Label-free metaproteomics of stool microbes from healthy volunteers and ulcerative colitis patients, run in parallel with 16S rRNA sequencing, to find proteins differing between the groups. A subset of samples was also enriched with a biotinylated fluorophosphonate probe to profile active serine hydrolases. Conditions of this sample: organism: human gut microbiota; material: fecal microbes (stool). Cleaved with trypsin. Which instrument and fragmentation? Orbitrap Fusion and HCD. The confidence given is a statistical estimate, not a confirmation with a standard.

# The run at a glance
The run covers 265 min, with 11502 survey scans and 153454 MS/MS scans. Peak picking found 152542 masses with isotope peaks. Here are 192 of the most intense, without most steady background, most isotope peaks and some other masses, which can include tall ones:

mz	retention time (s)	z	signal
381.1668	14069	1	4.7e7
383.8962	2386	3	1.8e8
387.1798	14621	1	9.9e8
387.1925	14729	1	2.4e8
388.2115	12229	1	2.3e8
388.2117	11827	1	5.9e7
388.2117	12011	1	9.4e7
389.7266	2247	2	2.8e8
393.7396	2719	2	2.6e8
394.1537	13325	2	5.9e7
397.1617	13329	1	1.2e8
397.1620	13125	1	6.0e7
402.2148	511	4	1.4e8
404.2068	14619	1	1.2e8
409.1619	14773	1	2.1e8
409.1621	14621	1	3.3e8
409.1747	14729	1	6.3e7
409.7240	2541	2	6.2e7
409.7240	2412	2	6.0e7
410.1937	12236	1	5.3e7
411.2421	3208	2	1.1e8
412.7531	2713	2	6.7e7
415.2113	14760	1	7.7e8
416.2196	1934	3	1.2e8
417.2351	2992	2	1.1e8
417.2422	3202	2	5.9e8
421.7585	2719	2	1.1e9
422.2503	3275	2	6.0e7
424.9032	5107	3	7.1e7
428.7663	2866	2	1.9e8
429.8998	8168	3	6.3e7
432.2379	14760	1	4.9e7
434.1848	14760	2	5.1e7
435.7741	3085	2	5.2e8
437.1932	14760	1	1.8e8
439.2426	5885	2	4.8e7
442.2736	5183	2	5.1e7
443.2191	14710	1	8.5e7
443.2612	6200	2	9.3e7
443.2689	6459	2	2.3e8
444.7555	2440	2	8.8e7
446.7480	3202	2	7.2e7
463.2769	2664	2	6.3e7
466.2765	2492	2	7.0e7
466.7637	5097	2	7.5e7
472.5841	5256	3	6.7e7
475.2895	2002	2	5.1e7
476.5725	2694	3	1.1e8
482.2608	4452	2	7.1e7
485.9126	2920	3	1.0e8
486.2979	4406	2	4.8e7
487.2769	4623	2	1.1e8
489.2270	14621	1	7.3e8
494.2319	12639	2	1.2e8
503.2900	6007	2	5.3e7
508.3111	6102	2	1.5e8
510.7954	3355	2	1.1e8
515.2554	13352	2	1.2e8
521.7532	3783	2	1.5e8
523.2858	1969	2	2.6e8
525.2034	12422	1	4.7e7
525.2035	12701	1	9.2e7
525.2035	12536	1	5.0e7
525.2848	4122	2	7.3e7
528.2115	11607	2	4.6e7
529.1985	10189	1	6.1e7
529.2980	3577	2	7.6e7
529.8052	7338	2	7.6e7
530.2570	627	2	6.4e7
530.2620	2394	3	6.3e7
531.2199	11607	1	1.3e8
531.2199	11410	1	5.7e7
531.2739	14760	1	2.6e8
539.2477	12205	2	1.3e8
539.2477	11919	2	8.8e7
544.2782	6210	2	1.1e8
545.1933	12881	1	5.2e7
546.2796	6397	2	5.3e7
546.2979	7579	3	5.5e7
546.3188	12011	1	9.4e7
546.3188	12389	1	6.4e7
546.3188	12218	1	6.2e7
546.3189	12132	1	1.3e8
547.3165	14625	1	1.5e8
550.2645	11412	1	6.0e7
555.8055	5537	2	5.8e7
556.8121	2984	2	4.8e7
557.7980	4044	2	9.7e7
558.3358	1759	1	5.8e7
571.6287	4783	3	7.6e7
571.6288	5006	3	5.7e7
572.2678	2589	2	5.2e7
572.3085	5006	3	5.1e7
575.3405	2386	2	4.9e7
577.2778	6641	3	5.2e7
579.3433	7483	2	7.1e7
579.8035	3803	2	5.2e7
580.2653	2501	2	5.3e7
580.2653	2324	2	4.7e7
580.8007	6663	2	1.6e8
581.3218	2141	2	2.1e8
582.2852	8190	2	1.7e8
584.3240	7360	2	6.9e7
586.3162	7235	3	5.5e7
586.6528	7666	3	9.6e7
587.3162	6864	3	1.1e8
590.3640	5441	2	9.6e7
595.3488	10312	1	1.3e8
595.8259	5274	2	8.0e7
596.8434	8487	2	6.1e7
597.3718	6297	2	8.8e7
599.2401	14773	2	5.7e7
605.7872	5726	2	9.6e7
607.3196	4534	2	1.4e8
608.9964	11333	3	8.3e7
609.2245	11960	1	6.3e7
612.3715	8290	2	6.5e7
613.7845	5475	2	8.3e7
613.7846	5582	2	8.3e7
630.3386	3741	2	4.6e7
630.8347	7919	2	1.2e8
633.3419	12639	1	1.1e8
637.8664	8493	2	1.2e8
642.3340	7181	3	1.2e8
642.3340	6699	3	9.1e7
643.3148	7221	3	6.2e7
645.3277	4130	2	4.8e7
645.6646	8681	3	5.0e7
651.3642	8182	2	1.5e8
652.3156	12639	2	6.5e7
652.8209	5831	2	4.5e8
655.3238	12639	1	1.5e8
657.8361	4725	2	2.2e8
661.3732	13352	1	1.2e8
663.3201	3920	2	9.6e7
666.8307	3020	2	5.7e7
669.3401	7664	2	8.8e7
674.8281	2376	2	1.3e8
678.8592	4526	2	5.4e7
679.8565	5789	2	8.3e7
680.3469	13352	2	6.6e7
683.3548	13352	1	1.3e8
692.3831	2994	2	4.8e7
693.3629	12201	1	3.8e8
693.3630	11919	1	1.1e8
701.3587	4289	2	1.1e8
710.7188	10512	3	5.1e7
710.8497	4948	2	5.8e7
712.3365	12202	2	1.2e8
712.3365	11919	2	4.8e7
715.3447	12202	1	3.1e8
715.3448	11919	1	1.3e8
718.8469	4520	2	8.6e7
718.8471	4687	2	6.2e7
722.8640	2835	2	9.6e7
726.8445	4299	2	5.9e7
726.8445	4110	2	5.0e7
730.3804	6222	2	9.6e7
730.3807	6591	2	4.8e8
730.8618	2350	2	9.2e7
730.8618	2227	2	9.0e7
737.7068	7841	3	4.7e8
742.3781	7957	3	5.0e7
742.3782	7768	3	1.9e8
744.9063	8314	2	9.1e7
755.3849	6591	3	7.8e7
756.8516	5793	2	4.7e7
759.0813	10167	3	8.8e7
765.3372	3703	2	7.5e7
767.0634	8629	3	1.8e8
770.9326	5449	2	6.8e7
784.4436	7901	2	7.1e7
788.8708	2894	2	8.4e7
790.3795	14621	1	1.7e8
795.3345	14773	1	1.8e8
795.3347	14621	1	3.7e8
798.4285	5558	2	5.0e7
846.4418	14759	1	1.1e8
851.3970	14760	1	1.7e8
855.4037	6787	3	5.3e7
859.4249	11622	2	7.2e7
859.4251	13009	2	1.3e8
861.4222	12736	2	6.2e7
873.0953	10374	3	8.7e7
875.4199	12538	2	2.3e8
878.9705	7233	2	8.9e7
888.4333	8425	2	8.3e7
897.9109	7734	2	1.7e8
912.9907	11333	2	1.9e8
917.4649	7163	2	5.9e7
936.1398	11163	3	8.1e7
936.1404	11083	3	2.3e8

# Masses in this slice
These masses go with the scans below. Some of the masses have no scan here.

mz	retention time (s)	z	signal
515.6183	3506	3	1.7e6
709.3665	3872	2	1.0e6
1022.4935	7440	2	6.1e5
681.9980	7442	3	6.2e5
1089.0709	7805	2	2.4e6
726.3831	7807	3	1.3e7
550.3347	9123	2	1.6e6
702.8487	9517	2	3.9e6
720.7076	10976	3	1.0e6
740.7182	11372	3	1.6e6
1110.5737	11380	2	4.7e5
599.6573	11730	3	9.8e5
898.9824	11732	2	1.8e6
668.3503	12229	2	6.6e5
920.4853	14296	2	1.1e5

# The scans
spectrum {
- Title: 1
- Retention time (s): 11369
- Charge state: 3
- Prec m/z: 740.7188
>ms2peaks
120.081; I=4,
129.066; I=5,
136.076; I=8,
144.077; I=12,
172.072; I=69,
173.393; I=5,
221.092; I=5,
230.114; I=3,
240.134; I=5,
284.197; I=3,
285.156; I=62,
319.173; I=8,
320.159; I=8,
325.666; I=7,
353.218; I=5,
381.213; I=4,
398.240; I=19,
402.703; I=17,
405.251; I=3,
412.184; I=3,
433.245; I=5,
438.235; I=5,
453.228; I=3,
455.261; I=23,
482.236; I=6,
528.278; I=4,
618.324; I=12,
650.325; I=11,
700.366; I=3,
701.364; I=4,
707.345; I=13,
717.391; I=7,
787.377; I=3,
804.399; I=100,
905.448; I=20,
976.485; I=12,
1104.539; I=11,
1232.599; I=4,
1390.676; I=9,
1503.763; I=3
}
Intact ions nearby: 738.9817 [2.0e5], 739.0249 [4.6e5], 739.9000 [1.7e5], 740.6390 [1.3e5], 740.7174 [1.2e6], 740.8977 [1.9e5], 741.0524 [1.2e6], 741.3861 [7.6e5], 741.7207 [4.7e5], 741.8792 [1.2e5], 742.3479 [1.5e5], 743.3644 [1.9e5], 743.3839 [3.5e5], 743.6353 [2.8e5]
Annotation: 319.173: y_3 +SGR, 482.236: y_4 +Y, 650.325: y_6 +PA, 325.666: y_6++, 707.345: y_7 +G, 804.399: y_8 +P, 402.703: y_8++, 905.448: y_9 +T, 453.228: y_9++, 976.485: y_10 +A, 1104.539: y_11 +Q, 1232.599: y_12 +Q, 1390.676: y_14 +GT, 1503.763: y_15 +I, 172.072: b_1 +(carb)-Q, 285.156: b_2 +I, 398.240: b_3 +I, 455.261: b_4 +G, 618.324: b_5 +Y, 717.391: b_6 +V, 787.377: y_8-NH3, 381.213: b_3-NH3, 438.235: b_4-NH3, 700.366: b_6-NH3, 144.077: a_1, 221.092: internal GY, 230.114: internal TQ, 284.197: internal IIG, 320.159: internal GYV, 433.245: internal IGYV, 136.076: Imm-Y
Assignment: (carb)-QIIGYVIGTQQATPGPAYSGR, probability 0.90

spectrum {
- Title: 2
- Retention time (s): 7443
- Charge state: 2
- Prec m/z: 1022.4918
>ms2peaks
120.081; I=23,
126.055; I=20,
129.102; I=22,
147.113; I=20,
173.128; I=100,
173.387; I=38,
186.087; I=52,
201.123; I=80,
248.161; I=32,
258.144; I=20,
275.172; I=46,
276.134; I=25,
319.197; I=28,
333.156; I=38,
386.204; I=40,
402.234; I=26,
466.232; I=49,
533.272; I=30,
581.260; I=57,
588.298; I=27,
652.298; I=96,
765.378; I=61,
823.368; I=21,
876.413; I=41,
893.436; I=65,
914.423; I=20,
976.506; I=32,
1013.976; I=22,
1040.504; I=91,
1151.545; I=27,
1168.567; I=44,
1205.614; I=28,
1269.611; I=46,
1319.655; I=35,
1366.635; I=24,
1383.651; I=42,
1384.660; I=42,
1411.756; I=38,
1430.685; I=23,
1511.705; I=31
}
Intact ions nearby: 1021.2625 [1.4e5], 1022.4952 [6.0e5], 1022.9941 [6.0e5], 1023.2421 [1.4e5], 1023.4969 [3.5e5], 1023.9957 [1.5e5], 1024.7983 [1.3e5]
Annotation: 147.113: y_1 +K, 248.161: y_2 +T, 319.197: y_3 +A, 466.232: y_4 +M(ox), 581.260: y_5 +D, 652.298: y_6 +A, 765.378: y_7 +L, 893.436: y_8 +Q, 1040.504: y_9 +F, 1168.567: y_10 +Q, 1269.611: y_11 +T, 1383.651: y_12 +N, 1511.705: y_13 +Q, 201.123: b_2 +SI, 258.144: b_3 +G, 386.204: b_4 +Q, 533.272: b_5 +F, 876.413: b_8 +QNT, 1151.545: b_10 +QF, 129.102: y_1-H2O, 402.234: y_4-CH4SO, 588.298: y_6-CH4SO, 976.506: y_9-CH4SO, 1205.614: y_11-CH4SO, 1319.655: y_12-CH4SO, 1366.635: y_12-NH3, 173.128: a_2, 1013.976: parent-NH3++, 186.087: internal GQ, 276.134: internal QF, 333.156: internal GQF, 120.081: Imm-F, 1384.660: y_12 isotope
Assignment: SIGQFQNTQFQLADM(ox)ATK, probability 0.99

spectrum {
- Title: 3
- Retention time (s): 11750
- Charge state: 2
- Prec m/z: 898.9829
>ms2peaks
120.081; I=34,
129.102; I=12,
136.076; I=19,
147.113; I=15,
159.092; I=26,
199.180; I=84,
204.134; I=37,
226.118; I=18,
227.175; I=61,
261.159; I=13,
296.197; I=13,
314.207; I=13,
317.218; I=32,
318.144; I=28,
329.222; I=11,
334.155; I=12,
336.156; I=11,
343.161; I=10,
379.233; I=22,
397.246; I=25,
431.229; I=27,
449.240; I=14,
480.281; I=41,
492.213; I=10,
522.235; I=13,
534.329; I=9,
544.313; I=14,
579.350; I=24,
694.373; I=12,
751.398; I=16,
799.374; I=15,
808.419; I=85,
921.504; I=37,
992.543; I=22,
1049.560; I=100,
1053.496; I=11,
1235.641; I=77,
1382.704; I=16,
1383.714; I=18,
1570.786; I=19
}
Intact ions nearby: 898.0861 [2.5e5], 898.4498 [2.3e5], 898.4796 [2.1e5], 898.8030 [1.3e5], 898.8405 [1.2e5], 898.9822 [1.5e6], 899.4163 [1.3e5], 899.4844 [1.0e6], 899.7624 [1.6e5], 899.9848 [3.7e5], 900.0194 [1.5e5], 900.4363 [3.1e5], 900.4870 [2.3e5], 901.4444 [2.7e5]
Annotation: 147.113: y_1 +K, 204.134: y_2 +G, 317.218: y_3 +L, 480.281: y_4 +Y, 579.350: y_5 +V, 694.373: y_6 +D, 751.398: y_7 +G, 808.419: y_8 +G, 921.504: y_9 +L, 992.543: y_10 +A, 1049.560: y_11 +G, 1235.641: y_12 +W, 1382.704: y_13 +F, 1570.786: y_15 +ST, 227.175: b_2 +II, 314.207: b_3 +S, 129.102: y_1-H2O, 296.197: b_3-H2O, 397.246: b_4-H2O, 544.313: b_5-H2O, 199.180: a_2, 318.144: internal STF-H2O, 334.155: internal FW, 336.156: internal STF, 343.161: internal LGGD, 449.240: internal ISTF, 522.235: internal STFW, 120.081: Imm-F, 136.076: Imm-Y, 159.092: Imm-W, 1383.714: y_13 isotope
Assignment: IISTFWGALGGDVYLGK, probability 0.99

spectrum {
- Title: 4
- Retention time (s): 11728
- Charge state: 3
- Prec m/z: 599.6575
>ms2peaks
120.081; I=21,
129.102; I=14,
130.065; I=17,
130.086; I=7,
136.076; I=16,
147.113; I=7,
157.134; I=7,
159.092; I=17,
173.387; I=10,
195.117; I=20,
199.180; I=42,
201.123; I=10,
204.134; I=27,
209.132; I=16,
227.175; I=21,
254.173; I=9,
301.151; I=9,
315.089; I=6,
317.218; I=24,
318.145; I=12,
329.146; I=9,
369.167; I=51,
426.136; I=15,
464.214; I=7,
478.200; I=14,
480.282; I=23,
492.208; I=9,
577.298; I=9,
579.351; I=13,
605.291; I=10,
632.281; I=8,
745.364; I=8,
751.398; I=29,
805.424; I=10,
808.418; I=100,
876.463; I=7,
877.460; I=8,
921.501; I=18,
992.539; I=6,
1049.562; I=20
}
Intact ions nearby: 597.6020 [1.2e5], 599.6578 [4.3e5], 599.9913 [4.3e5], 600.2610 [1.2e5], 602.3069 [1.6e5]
Same neutral mass as scan 3, in a different charge state and at about the same time. Shared peaks include that scan's y_3, y_4, y_5, y_7, y_8, y_9, y_10 and y_11.
Annotation: 147.113: y_1 +K, 204.134: y_2 +G, 317.218: y_3 +L, 480.282: y_4 +Y, 579.351: y_5 +V, 751.398: y_7 +GD, 808.418: y_8 +G, 921.501: y_9 +L, 992.539: y_10 +A, 1049.562: y_11 +G, 227.175: b_2 +II, 805.424: b_7, 876.463: b_8 +A, 129.102: y_1-H2O, 130.086: y_1-NH3, 199.180: a_2, 201.123: internal IS, 329.146: internal GGDV, 120.081: Imm-F, 136.076: Imm-Y, 159.092: Imm-W, 877.460: b_8 isotope
Assignment: IISTFWGALGGDVYLGK, probability 0.99

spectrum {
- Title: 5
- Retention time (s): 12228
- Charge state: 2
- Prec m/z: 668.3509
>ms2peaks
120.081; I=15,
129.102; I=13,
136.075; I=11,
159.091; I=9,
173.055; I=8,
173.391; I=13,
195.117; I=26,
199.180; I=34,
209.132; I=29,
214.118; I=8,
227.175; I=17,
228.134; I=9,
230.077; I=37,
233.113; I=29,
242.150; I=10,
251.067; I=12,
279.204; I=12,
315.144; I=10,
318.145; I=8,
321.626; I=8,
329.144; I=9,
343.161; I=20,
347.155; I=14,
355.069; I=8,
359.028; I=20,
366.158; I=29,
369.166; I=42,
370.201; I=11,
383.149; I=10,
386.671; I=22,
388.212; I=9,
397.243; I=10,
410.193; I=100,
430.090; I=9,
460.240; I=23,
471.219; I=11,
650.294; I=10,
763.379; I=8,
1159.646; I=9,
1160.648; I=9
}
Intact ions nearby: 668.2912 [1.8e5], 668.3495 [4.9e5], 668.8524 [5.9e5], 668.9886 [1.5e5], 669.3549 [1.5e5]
Compared with scan 4, the neutral mass is about 461.26 Da lighter. Recurring here: scan 4's b_2. Moved by the same mass: that scan's y_8 to 347.155 (y_4 here), y_9 to 460.240 (y_5 here).
Annotation: 233.113: y_2 +DV, 347.155: y_4 +GG, 460.240: y_5 +L, 227.175: b_2 +II, 329.144: y_4-H2O, 397.243: b_4-H2O, 199.180: a_2, 228.134: internal LGG, 230.077: internal GGD, 242.150: internal GAL, 315.144: internal WGA, 343.161: internal LGGD, 120.081: Imm-F, 159.091: Imm-W
Assignment: IISTFWGALGGDV, probability 0.90

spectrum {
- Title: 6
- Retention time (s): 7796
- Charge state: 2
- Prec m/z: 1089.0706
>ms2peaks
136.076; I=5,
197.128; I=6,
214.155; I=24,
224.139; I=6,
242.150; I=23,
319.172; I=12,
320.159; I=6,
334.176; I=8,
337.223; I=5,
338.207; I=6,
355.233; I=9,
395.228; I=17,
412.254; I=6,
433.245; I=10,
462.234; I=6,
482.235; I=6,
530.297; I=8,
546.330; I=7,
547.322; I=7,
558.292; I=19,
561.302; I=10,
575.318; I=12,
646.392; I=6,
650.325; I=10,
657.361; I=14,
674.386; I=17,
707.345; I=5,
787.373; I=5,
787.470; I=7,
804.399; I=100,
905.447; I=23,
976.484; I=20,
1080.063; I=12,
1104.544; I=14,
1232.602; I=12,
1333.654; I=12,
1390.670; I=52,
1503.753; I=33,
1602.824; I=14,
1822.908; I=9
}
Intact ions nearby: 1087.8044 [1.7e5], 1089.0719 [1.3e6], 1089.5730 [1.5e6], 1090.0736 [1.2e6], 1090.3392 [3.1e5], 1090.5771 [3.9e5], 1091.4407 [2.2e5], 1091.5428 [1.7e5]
Compared with scan 1, the neutral mass is about 43.01 Da lighter. Shared peaks include scan 1's y_7, y_8, y_9, y_10, y_11, y_12, y_14 and y_15. Moved by the same mass: that scan's b_2 to 242.150, b_3 to 355.233, b_4 to 412.254, b_5 to 575.318, b_6 to 674.386.
Annotation: 319.172: y_3 +SGR, 482.235: y_4 +Y, 650.325: y_6 +PA, 707.345: y_7 +G, 804.399: y_8 +P, 905.447: y_9 +T, 976.484: y_10 +A, 1104.544: y_11 +Q, 1232.602: y_12 +Q, 1333.654: y_13 +T, 1390.670: y_14 +G, 1503.753: y_15 +I, 1602.824: y_16 +V, 1822.908: y_18 +GY, 242.150: b_2 +QI, 355.233: b_3 +I, 412.254: b_4 +G, 575.318: b_5 +Y, 674.386: b_6 +V, 787.470: b_7 +I, 787.373: y_8-NH3, 224.139: b_2-H2O, 337.223: b_3-H2O, 338.207: b_3-NH3, 395.228: b_4-NH3, 558.292: b_5-NH3, 657.361: b_6-NH3, 214.155: a_2, 547.322: a_5, 646.392: a_6, 1080.063: parent-H2O++, 320.159: internal GYV, 334.176: internal IGY, 433.245: internal IGYV, 136.076: Imm-Y
Assignment: QIIGYVIGTQQATPGPAYSGR, probability 0.99

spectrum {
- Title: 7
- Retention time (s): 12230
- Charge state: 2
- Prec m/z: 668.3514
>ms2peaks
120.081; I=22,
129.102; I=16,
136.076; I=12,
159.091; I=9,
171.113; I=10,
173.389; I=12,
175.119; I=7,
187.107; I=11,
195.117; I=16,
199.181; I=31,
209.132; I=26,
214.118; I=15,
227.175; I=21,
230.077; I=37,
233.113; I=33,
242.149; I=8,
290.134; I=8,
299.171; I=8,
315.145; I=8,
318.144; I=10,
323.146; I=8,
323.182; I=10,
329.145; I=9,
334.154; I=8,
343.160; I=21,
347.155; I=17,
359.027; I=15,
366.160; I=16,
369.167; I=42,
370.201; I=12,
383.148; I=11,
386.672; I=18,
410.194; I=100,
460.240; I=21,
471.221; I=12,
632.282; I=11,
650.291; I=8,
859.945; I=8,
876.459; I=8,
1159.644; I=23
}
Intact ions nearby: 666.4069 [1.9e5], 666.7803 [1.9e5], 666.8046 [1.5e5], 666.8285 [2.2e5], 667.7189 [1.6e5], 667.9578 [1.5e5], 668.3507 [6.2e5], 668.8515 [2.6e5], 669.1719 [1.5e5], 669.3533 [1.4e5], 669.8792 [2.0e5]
The same precursor as scan 5 and at about the same time. Recurring here: scan 5's b_2, y_2, y_4 and y_5.
Annotation: 233.113: y_2 +DV, 290.134: y_3 +G, 347.155: y_4 +G, 460.240: y_5 +L, 227.175: b_2 +II, 876.459: b_8, 329.145: y_4-H2O, 199.181: a_2, 230.077: internal GGD, 242.149: internal GAL, 299.171: internal GALG, 315.145: internal WGA, 343.160: internal LGGD, 120.081: Imm-F, 159.091: Imm-W
Assignment: IISTFWGALGGDV, probability 0.90

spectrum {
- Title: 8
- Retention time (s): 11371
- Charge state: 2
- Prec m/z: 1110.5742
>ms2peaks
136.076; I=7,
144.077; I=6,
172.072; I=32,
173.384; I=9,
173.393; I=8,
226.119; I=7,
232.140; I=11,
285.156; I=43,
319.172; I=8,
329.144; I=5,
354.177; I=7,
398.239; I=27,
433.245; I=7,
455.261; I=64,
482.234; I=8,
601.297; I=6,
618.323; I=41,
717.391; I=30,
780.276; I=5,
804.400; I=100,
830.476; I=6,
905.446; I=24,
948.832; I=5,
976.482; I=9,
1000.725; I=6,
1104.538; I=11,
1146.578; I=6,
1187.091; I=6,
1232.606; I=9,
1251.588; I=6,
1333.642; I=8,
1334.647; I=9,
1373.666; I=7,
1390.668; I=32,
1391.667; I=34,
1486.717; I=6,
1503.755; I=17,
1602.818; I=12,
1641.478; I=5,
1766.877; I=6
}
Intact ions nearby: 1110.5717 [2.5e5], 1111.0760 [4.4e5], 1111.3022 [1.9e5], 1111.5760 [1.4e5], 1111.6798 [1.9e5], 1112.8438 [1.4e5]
The same neutral mass as scan 1, in a different charge state and at about the same time. Shared peaks include that scan's y_4, y_8, y_9, y_10, y_11, y_12, y_14 and y_15.
Annotation: 232.140: y_2 +GR, 319.172: y_3 +S, 482.234: y_4 +Y, 804.400: y_8, 905.446: y_9 +T, 976.482: y_10 +A, 1104.538: y_11 +Q, 1232.606: y_12 +Q, 1333.642: y_13 +T, 1390.668: y_14 +G, 1503.755: y_15 +I, 1602.818: y_16 +V, 172.072: b_1 +(carb)-Q, 285.156: b_2 +I, 398.239: b_3 +I, 455.261: b_4 +G, 618.323: b_5 +Y, 717.391: b_6 +V, 830.476: b_7 +I, 1486.717: y_15-NH3, 601.297: b_5-NH3, 144.077: a_1, 226.119: internal GPA, 433.245: internal IGYV, 136.076: Imm-Y, 1334.647: y_13 isotope, 1391.667: y_14 isotope
Assignment: (carb)-QIIGYVIGTQQATPGPAYSGR, probability 0.90

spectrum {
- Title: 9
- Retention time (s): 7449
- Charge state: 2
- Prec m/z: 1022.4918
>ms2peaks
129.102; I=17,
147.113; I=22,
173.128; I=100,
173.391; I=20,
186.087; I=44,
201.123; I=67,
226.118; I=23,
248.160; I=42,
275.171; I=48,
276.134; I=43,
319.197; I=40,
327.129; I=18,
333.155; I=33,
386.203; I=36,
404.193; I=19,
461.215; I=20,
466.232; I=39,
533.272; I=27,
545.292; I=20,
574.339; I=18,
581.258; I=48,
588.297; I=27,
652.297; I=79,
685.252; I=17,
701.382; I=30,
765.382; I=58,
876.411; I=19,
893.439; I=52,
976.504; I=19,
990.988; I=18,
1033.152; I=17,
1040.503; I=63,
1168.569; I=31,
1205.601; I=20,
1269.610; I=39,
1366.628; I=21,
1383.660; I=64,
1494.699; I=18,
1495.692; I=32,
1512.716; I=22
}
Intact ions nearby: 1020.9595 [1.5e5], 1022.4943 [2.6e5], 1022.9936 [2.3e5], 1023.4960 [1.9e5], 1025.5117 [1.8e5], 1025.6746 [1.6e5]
Same precursor as scan 2 and at about the same time. Recurring here: that scan's y_5, y_6, y_7, y_8, y_9, y_10, y_11 and y_12.
Annotation: 147.113: y_1 +K, 248.160: y_2 +T, 319.197: y_3 +A, 466.232: y_4 +M(ox), 581.258: y_5 +D, 652.297: y_6 +A, 765.382: y_7 +L, 893.439: y_8 +Q, 1040.503: y_9 +F, 1168.569: y_10 +Q, 1269.610: y_11 +T, 1383.660: y_12 +N, 201.123: b_2 +SI, 386.203: b_4 +GQ, 533.272: b_5 +F, 876.411: b_8 +QNT, 129.102: y_1-H2O, 588.297: y_6-CH4SO, 701.382: y_7-CH4SO, 976.504: y_9-CH4SO, 1366.628: y_12-NH3, 1494.699: y_13-NH3, 173.128: a_2, 186.087: internal GQ, 276.134: internal QF, 333.155: internal GQF, 404.193: internal QFQ, 461.215: internal GQFQ, 1495.692: y_13-NH3 isotope
Assignment: SIGQFQNTQFQLADM(ox)ATK, probability 0.99

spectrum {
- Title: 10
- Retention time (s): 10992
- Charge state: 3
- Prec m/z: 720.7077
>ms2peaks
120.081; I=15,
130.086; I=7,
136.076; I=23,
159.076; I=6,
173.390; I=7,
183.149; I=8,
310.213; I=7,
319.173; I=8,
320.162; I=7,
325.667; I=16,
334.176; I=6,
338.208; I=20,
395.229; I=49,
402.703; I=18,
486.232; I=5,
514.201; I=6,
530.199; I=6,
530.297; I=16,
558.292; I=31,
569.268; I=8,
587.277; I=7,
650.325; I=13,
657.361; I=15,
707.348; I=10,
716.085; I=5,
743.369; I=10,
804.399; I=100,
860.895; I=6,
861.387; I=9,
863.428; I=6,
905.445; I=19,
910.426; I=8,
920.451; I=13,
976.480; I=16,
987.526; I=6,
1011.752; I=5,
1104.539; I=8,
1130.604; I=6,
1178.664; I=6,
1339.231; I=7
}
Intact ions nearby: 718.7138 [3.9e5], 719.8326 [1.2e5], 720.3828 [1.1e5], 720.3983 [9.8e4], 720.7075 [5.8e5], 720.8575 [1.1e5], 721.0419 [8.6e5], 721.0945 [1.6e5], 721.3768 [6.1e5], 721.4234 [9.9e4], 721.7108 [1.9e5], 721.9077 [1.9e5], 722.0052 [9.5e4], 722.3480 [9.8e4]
Against scan 6, this peptide measures about 17.03 Da lighter. Recurring here: that scan's y_3, y_6, y_7, y_8, y_9, y_10 and y_11. Shifted by that mass: that scan's b_3 to 338.208, b_4 to 395.229, b_5 to 558.292, b_6 to 657.361.
Annotation: 319.173: y_3 +SGR, 650.325: y_6 +PAY, 325.667: y_6++, 707.348: y_7 +G, 804.399: y_8 +P, 402.703: y_8++, 905.445: y_9 +T, 976.480: y_10 +A, 1104.539: y_11 +Q, 338.208: b_3 +(pyro)-QII, 395.229: b_4 +G, 558.292: b_5 +Y, 657.361: b_6 +V, 743.369: y_15-H2O++, 310.213: a_3, 530.297: a_5, 159.076: internal GT, 320.162: internal GYV, 334.176: internal IGY, 486.232: internal PGPAY, 136.076: Imm-Y
Assignment: (pyro)-QIIGYVIGTQQATPGPAYSGR, probability 0.99

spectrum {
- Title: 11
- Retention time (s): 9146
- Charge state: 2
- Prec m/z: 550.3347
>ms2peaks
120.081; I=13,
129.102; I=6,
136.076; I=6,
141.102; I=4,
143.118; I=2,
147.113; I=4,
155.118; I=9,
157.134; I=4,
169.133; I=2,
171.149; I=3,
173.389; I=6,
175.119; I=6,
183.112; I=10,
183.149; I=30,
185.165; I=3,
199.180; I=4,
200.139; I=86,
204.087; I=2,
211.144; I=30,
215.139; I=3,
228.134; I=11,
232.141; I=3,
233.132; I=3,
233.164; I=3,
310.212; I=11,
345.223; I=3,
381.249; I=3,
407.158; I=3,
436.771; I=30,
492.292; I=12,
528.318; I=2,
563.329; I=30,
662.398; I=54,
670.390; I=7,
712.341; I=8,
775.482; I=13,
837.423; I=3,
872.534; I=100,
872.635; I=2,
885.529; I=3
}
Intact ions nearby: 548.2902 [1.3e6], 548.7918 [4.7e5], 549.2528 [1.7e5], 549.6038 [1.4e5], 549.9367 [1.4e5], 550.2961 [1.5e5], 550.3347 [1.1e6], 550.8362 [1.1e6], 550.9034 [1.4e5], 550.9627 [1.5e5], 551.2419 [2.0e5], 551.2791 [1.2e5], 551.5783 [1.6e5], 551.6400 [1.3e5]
Annotation: 175.119: y_1 +R, 232.141: y_2 +G, 345.223: y_3 +I, 492.292: y_4 +F, 563.329: y_5 +A, 662.398: y_6 +V, 775.482: y_7 +L, 872.534: y_8 +P, 436.771: y_8++, 228.134: b_2 +NI, 200.139: a_2, 183.149: internal IP-CO, 211.144: internal IP, 310.212: internal PLV, 381.249: internal PLVA, 528.318: internal PLVAF, 120.081: Imm-F
Assignment: NIPLVAFIGR, probability 0.99

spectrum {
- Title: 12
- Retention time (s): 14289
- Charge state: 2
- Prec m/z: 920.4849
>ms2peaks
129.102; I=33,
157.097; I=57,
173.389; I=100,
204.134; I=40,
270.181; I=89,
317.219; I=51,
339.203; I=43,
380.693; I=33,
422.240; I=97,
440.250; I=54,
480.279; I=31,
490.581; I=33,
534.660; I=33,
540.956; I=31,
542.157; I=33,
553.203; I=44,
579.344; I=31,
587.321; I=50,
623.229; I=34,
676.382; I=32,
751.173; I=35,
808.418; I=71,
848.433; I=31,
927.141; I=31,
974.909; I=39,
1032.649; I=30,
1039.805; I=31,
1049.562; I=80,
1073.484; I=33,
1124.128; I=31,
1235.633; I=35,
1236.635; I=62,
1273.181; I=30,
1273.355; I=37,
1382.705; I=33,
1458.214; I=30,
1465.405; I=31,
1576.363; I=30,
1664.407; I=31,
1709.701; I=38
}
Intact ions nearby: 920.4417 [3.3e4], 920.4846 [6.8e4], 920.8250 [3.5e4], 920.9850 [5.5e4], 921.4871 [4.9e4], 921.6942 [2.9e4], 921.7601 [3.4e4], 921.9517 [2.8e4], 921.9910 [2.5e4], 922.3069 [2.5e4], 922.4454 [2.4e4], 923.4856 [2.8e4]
Relative to scan 3, the neutral mass is about 43.00 Da heavier. Shared peaks include scan 3's y_2, y_3, y_4, y_5, y_8, y_11, y_12 and y_13. Shifted by that mass: that scan's b_2 to 270.181.
Annotation: 204.134: y_2 +GK, 317.219: y_3 +L, 480.279: y_4 +Y, 579.344: y_5 +V, 808.418: y_8 +GGD, 1049.562: y_11 +GAL, 1235.633: y_12 +W, 1382.705: y_13 +F, 157.097: b_1 +(carb)-I, 270.181: b_2 +I, 848.433: b_7, 339.203: b_3-H2O, 440.250: b_4-H2O, 587.321: b_5-H2O, 129.102: a_1
Assignment: (carb)-IISTFWGALGGDVYLGK, probability 0.90

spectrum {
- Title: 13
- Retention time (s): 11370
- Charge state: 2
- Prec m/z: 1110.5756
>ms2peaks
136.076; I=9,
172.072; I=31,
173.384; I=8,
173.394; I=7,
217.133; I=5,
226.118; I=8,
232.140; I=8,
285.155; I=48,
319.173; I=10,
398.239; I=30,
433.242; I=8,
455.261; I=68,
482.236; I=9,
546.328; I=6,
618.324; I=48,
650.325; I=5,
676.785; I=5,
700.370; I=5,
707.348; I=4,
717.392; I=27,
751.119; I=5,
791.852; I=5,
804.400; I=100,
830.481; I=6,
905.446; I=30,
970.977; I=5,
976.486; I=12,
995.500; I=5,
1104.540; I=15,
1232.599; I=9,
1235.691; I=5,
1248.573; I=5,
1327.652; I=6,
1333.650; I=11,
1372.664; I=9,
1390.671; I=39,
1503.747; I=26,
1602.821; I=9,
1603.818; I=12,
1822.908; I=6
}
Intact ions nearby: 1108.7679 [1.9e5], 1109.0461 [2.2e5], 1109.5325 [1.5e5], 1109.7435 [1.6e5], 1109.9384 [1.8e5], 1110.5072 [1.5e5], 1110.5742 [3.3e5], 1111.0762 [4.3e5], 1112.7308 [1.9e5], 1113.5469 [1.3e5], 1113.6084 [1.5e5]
The same neutral mass as scan 1, in a different charge state and at about the same time. Recurring here: that scan's y_7, y_8, y_9, y_10, y_11, y_12, y_14 and y_15.
Annotation: 232.140: y_2 +GR, 319.173: y_3 +S, 482.236: y_4 +Y, 650.325: y_6 +PA, 707.348: y_7 +G, 804.400: y_8 +P, 905.446: y_9 +T, 976.486: y_10 +A, 1104.540: y_11 +Q, 1232.599: y_12 +Q, 1333.650: y_13 +T, 1390.671: y_14 +G, 1503.747: y_15 +I, 1602.821: y_16 +V, 1822.908: y_18 +GY, 172.072: b_1 +(carb)-Q, 285.155: b_2 +I, 398.239: b_3 +I, 455.261: b_4 +G, 618.324: b_5 +Y, 717.392: b_6 +V, 830.481: b_7 +I, 1372.664: y_14-H2O, 700.370: b_6-NH3, 226.118: internal GPA, 433.242: internal IGYV, 136.076: Imm-Y, 1603.818: y_16 isotope
Assignment: (carb)-QIIGYVIGTQQATPGPAYSGR, probability 0.90

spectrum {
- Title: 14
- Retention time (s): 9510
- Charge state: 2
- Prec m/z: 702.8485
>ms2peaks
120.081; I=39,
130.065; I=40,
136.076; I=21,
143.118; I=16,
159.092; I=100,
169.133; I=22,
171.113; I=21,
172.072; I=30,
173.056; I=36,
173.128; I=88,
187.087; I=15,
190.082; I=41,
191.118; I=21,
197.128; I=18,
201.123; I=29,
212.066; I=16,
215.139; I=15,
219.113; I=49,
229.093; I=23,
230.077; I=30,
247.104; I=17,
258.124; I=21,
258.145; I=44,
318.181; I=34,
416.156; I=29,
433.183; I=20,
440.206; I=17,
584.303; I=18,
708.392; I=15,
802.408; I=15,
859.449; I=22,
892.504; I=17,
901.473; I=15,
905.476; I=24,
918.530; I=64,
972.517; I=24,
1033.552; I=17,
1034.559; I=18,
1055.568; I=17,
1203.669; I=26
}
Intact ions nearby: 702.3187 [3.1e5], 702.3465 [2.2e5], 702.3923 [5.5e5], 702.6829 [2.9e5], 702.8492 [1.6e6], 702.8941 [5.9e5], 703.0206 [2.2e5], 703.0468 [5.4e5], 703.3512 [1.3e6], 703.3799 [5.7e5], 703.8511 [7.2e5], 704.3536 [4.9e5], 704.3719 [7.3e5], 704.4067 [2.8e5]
Annotation: 190.082: y_2 +NG, 247.104: y_3 +G, 433.183: y_4 +W, 219.113: b_2 +FA, 318.181: b_3 +V, 802.408: b_7, 901.473: b_8 +V, 972.517: b_9 +A, 172.072: y_2-H2O, 173.056: y_2-NH3, 229.093: y_3-H2O, 230.077: y_3-NH3, 416.156: y_4-NH3, 191.118: a_2, 143.118: internal AV-CO, 171.113: internal AV, 258.124: internal AW, 120.081: Imm-F, 159.092: Imm-W
Assignment: FAVLQENVAWGNG, probability 0.99

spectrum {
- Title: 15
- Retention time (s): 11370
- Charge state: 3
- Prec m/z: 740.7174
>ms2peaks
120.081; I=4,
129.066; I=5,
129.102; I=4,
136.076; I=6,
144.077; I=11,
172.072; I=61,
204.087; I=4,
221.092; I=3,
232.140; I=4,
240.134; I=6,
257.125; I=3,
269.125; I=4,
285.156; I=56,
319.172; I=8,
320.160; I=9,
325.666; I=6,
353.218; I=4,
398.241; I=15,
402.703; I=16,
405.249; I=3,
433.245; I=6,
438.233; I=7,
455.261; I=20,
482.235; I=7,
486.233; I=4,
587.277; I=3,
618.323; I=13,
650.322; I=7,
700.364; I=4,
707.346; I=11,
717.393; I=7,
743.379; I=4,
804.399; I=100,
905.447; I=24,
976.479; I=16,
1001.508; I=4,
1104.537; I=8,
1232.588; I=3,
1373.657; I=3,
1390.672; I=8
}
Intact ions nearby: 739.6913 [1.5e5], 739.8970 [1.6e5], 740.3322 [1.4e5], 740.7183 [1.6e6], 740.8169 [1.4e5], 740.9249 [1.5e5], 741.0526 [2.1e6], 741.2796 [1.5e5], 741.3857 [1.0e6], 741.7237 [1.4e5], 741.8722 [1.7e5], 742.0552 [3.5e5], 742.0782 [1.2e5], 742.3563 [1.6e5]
The same neutral mass as scan 8, in a different charge state and at about the same time. Shared peaks include scan 8's y_2, y_3, y_4, y_8, y_9, y_10, y_11 and y_14.
Annotation: 232.140: y_2 +GR, 319.172: y_3 +S, 482.235: y_4 +Y, 650.322: y_6 +PA, 325.666: y_6++, 707.346: y_7 +G, 804.399: y_8 +P, 402.703: y_8++, 905.447: y_9 +T, 976.479: y_10 +A, 1104.537: y_11 +Q, 1390.672: y_14 +GTQ, 172.072: b_1 +(carb)-Q, 285.156: b_2 +I, 398.241: b_3 +I, 455.261: b_4 +G, 618.323: b_5 +Y, 717.393: b_6 +V, 743.379: y_15-H2O++, 438.233: b_4-NH3, 700.364: b_6-NH3, 144.077: a_1, 221.092: internal GY, 257.125: internal QQ, 320.160: internal GYV, 433.245: internal IGYV, 486.233: internal PGPAY, 136.076: Imm-Y
Assignment: (carb)-QIIGYVIGTQQATPGPAYSGR, probability 0.90

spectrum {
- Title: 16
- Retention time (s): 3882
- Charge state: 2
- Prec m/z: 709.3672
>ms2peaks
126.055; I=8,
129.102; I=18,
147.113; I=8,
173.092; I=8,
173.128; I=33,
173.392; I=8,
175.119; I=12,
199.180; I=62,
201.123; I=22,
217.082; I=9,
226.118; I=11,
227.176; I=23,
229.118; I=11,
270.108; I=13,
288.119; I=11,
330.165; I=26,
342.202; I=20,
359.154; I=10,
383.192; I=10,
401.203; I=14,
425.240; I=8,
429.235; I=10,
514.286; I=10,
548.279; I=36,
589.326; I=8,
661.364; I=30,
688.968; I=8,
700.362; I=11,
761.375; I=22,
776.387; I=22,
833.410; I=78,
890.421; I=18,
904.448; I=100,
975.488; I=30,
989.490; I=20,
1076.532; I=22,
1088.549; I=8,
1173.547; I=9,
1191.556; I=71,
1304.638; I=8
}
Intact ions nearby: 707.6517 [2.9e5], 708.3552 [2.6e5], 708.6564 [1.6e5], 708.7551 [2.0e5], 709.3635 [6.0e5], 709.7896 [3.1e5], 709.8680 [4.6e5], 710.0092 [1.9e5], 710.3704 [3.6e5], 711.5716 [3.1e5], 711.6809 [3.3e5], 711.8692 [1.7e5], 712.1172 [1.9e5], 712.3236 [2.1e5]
Annotation: 175.119: y_1 +R, 548.279: y_6, 661.364: y_7 +L, 776.387: y_8 +D, 833.410: y_9 +G, 904.448: y_10 +A, 975.488: y_11 +A, 1076.532: y_12 +T, 1191.556: y_13 +D, 1304.638: y_14 +I, 227.176: b_2 +II, 342.202: b_3 +D, 514.286: b_5 +TA, 1173.547: y_13-H2O, 425.240: b_4-H2O, 199.180: a_2, 700.362: parent-H2O++, 173.092: internal TA, 201.123: internal ID-CO, 217.082: internal DT, 229.118: internal ID, 270.108: internal DTA-H2O, 288.119: internal DTA, 330.165: internal IDT, 359.154: internal DTAA, 401.203: internal IDTA
Assignment: IIDTAAGDLGSSAAR, probability 0.99

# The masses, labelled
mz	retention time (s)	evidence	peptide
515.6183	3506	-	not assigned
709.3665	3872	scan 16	IIDTAAGDLGSSAAR
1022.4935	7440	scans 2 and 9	SIGQFQNTQFQLADM(ox)ATK
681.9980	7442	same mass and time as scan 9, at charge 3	SIGQFQNTQFQLADM(ox)ATK
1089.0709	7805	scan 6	QIIGYVIGTQQATPGPAYSGR
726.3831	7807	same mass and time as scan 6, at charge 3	QIIGYVIGTQQATPGPAYSGR
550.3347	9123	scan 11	NIPLVAFIGR
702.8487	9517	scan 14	FAVLQENVAWGNG
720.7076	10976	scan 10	(pyro)-QIIGYVIGTQQATPGPAYSGR
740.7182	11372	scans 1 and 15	(carb)-QIIGYVIGTQQATPGPAYSGR
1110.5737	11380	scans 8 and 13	(carb)-QIIGYVIGTQQATPGPAYSGR
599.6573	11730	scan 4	IISTFWGALGGDVYLGK
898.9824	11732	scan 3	IISTFWGALGGDVYLGK
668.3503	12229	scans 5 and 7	IISTFWGALGGDV
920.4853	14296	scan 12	(carb)-IISTFWGALGGDVYLGK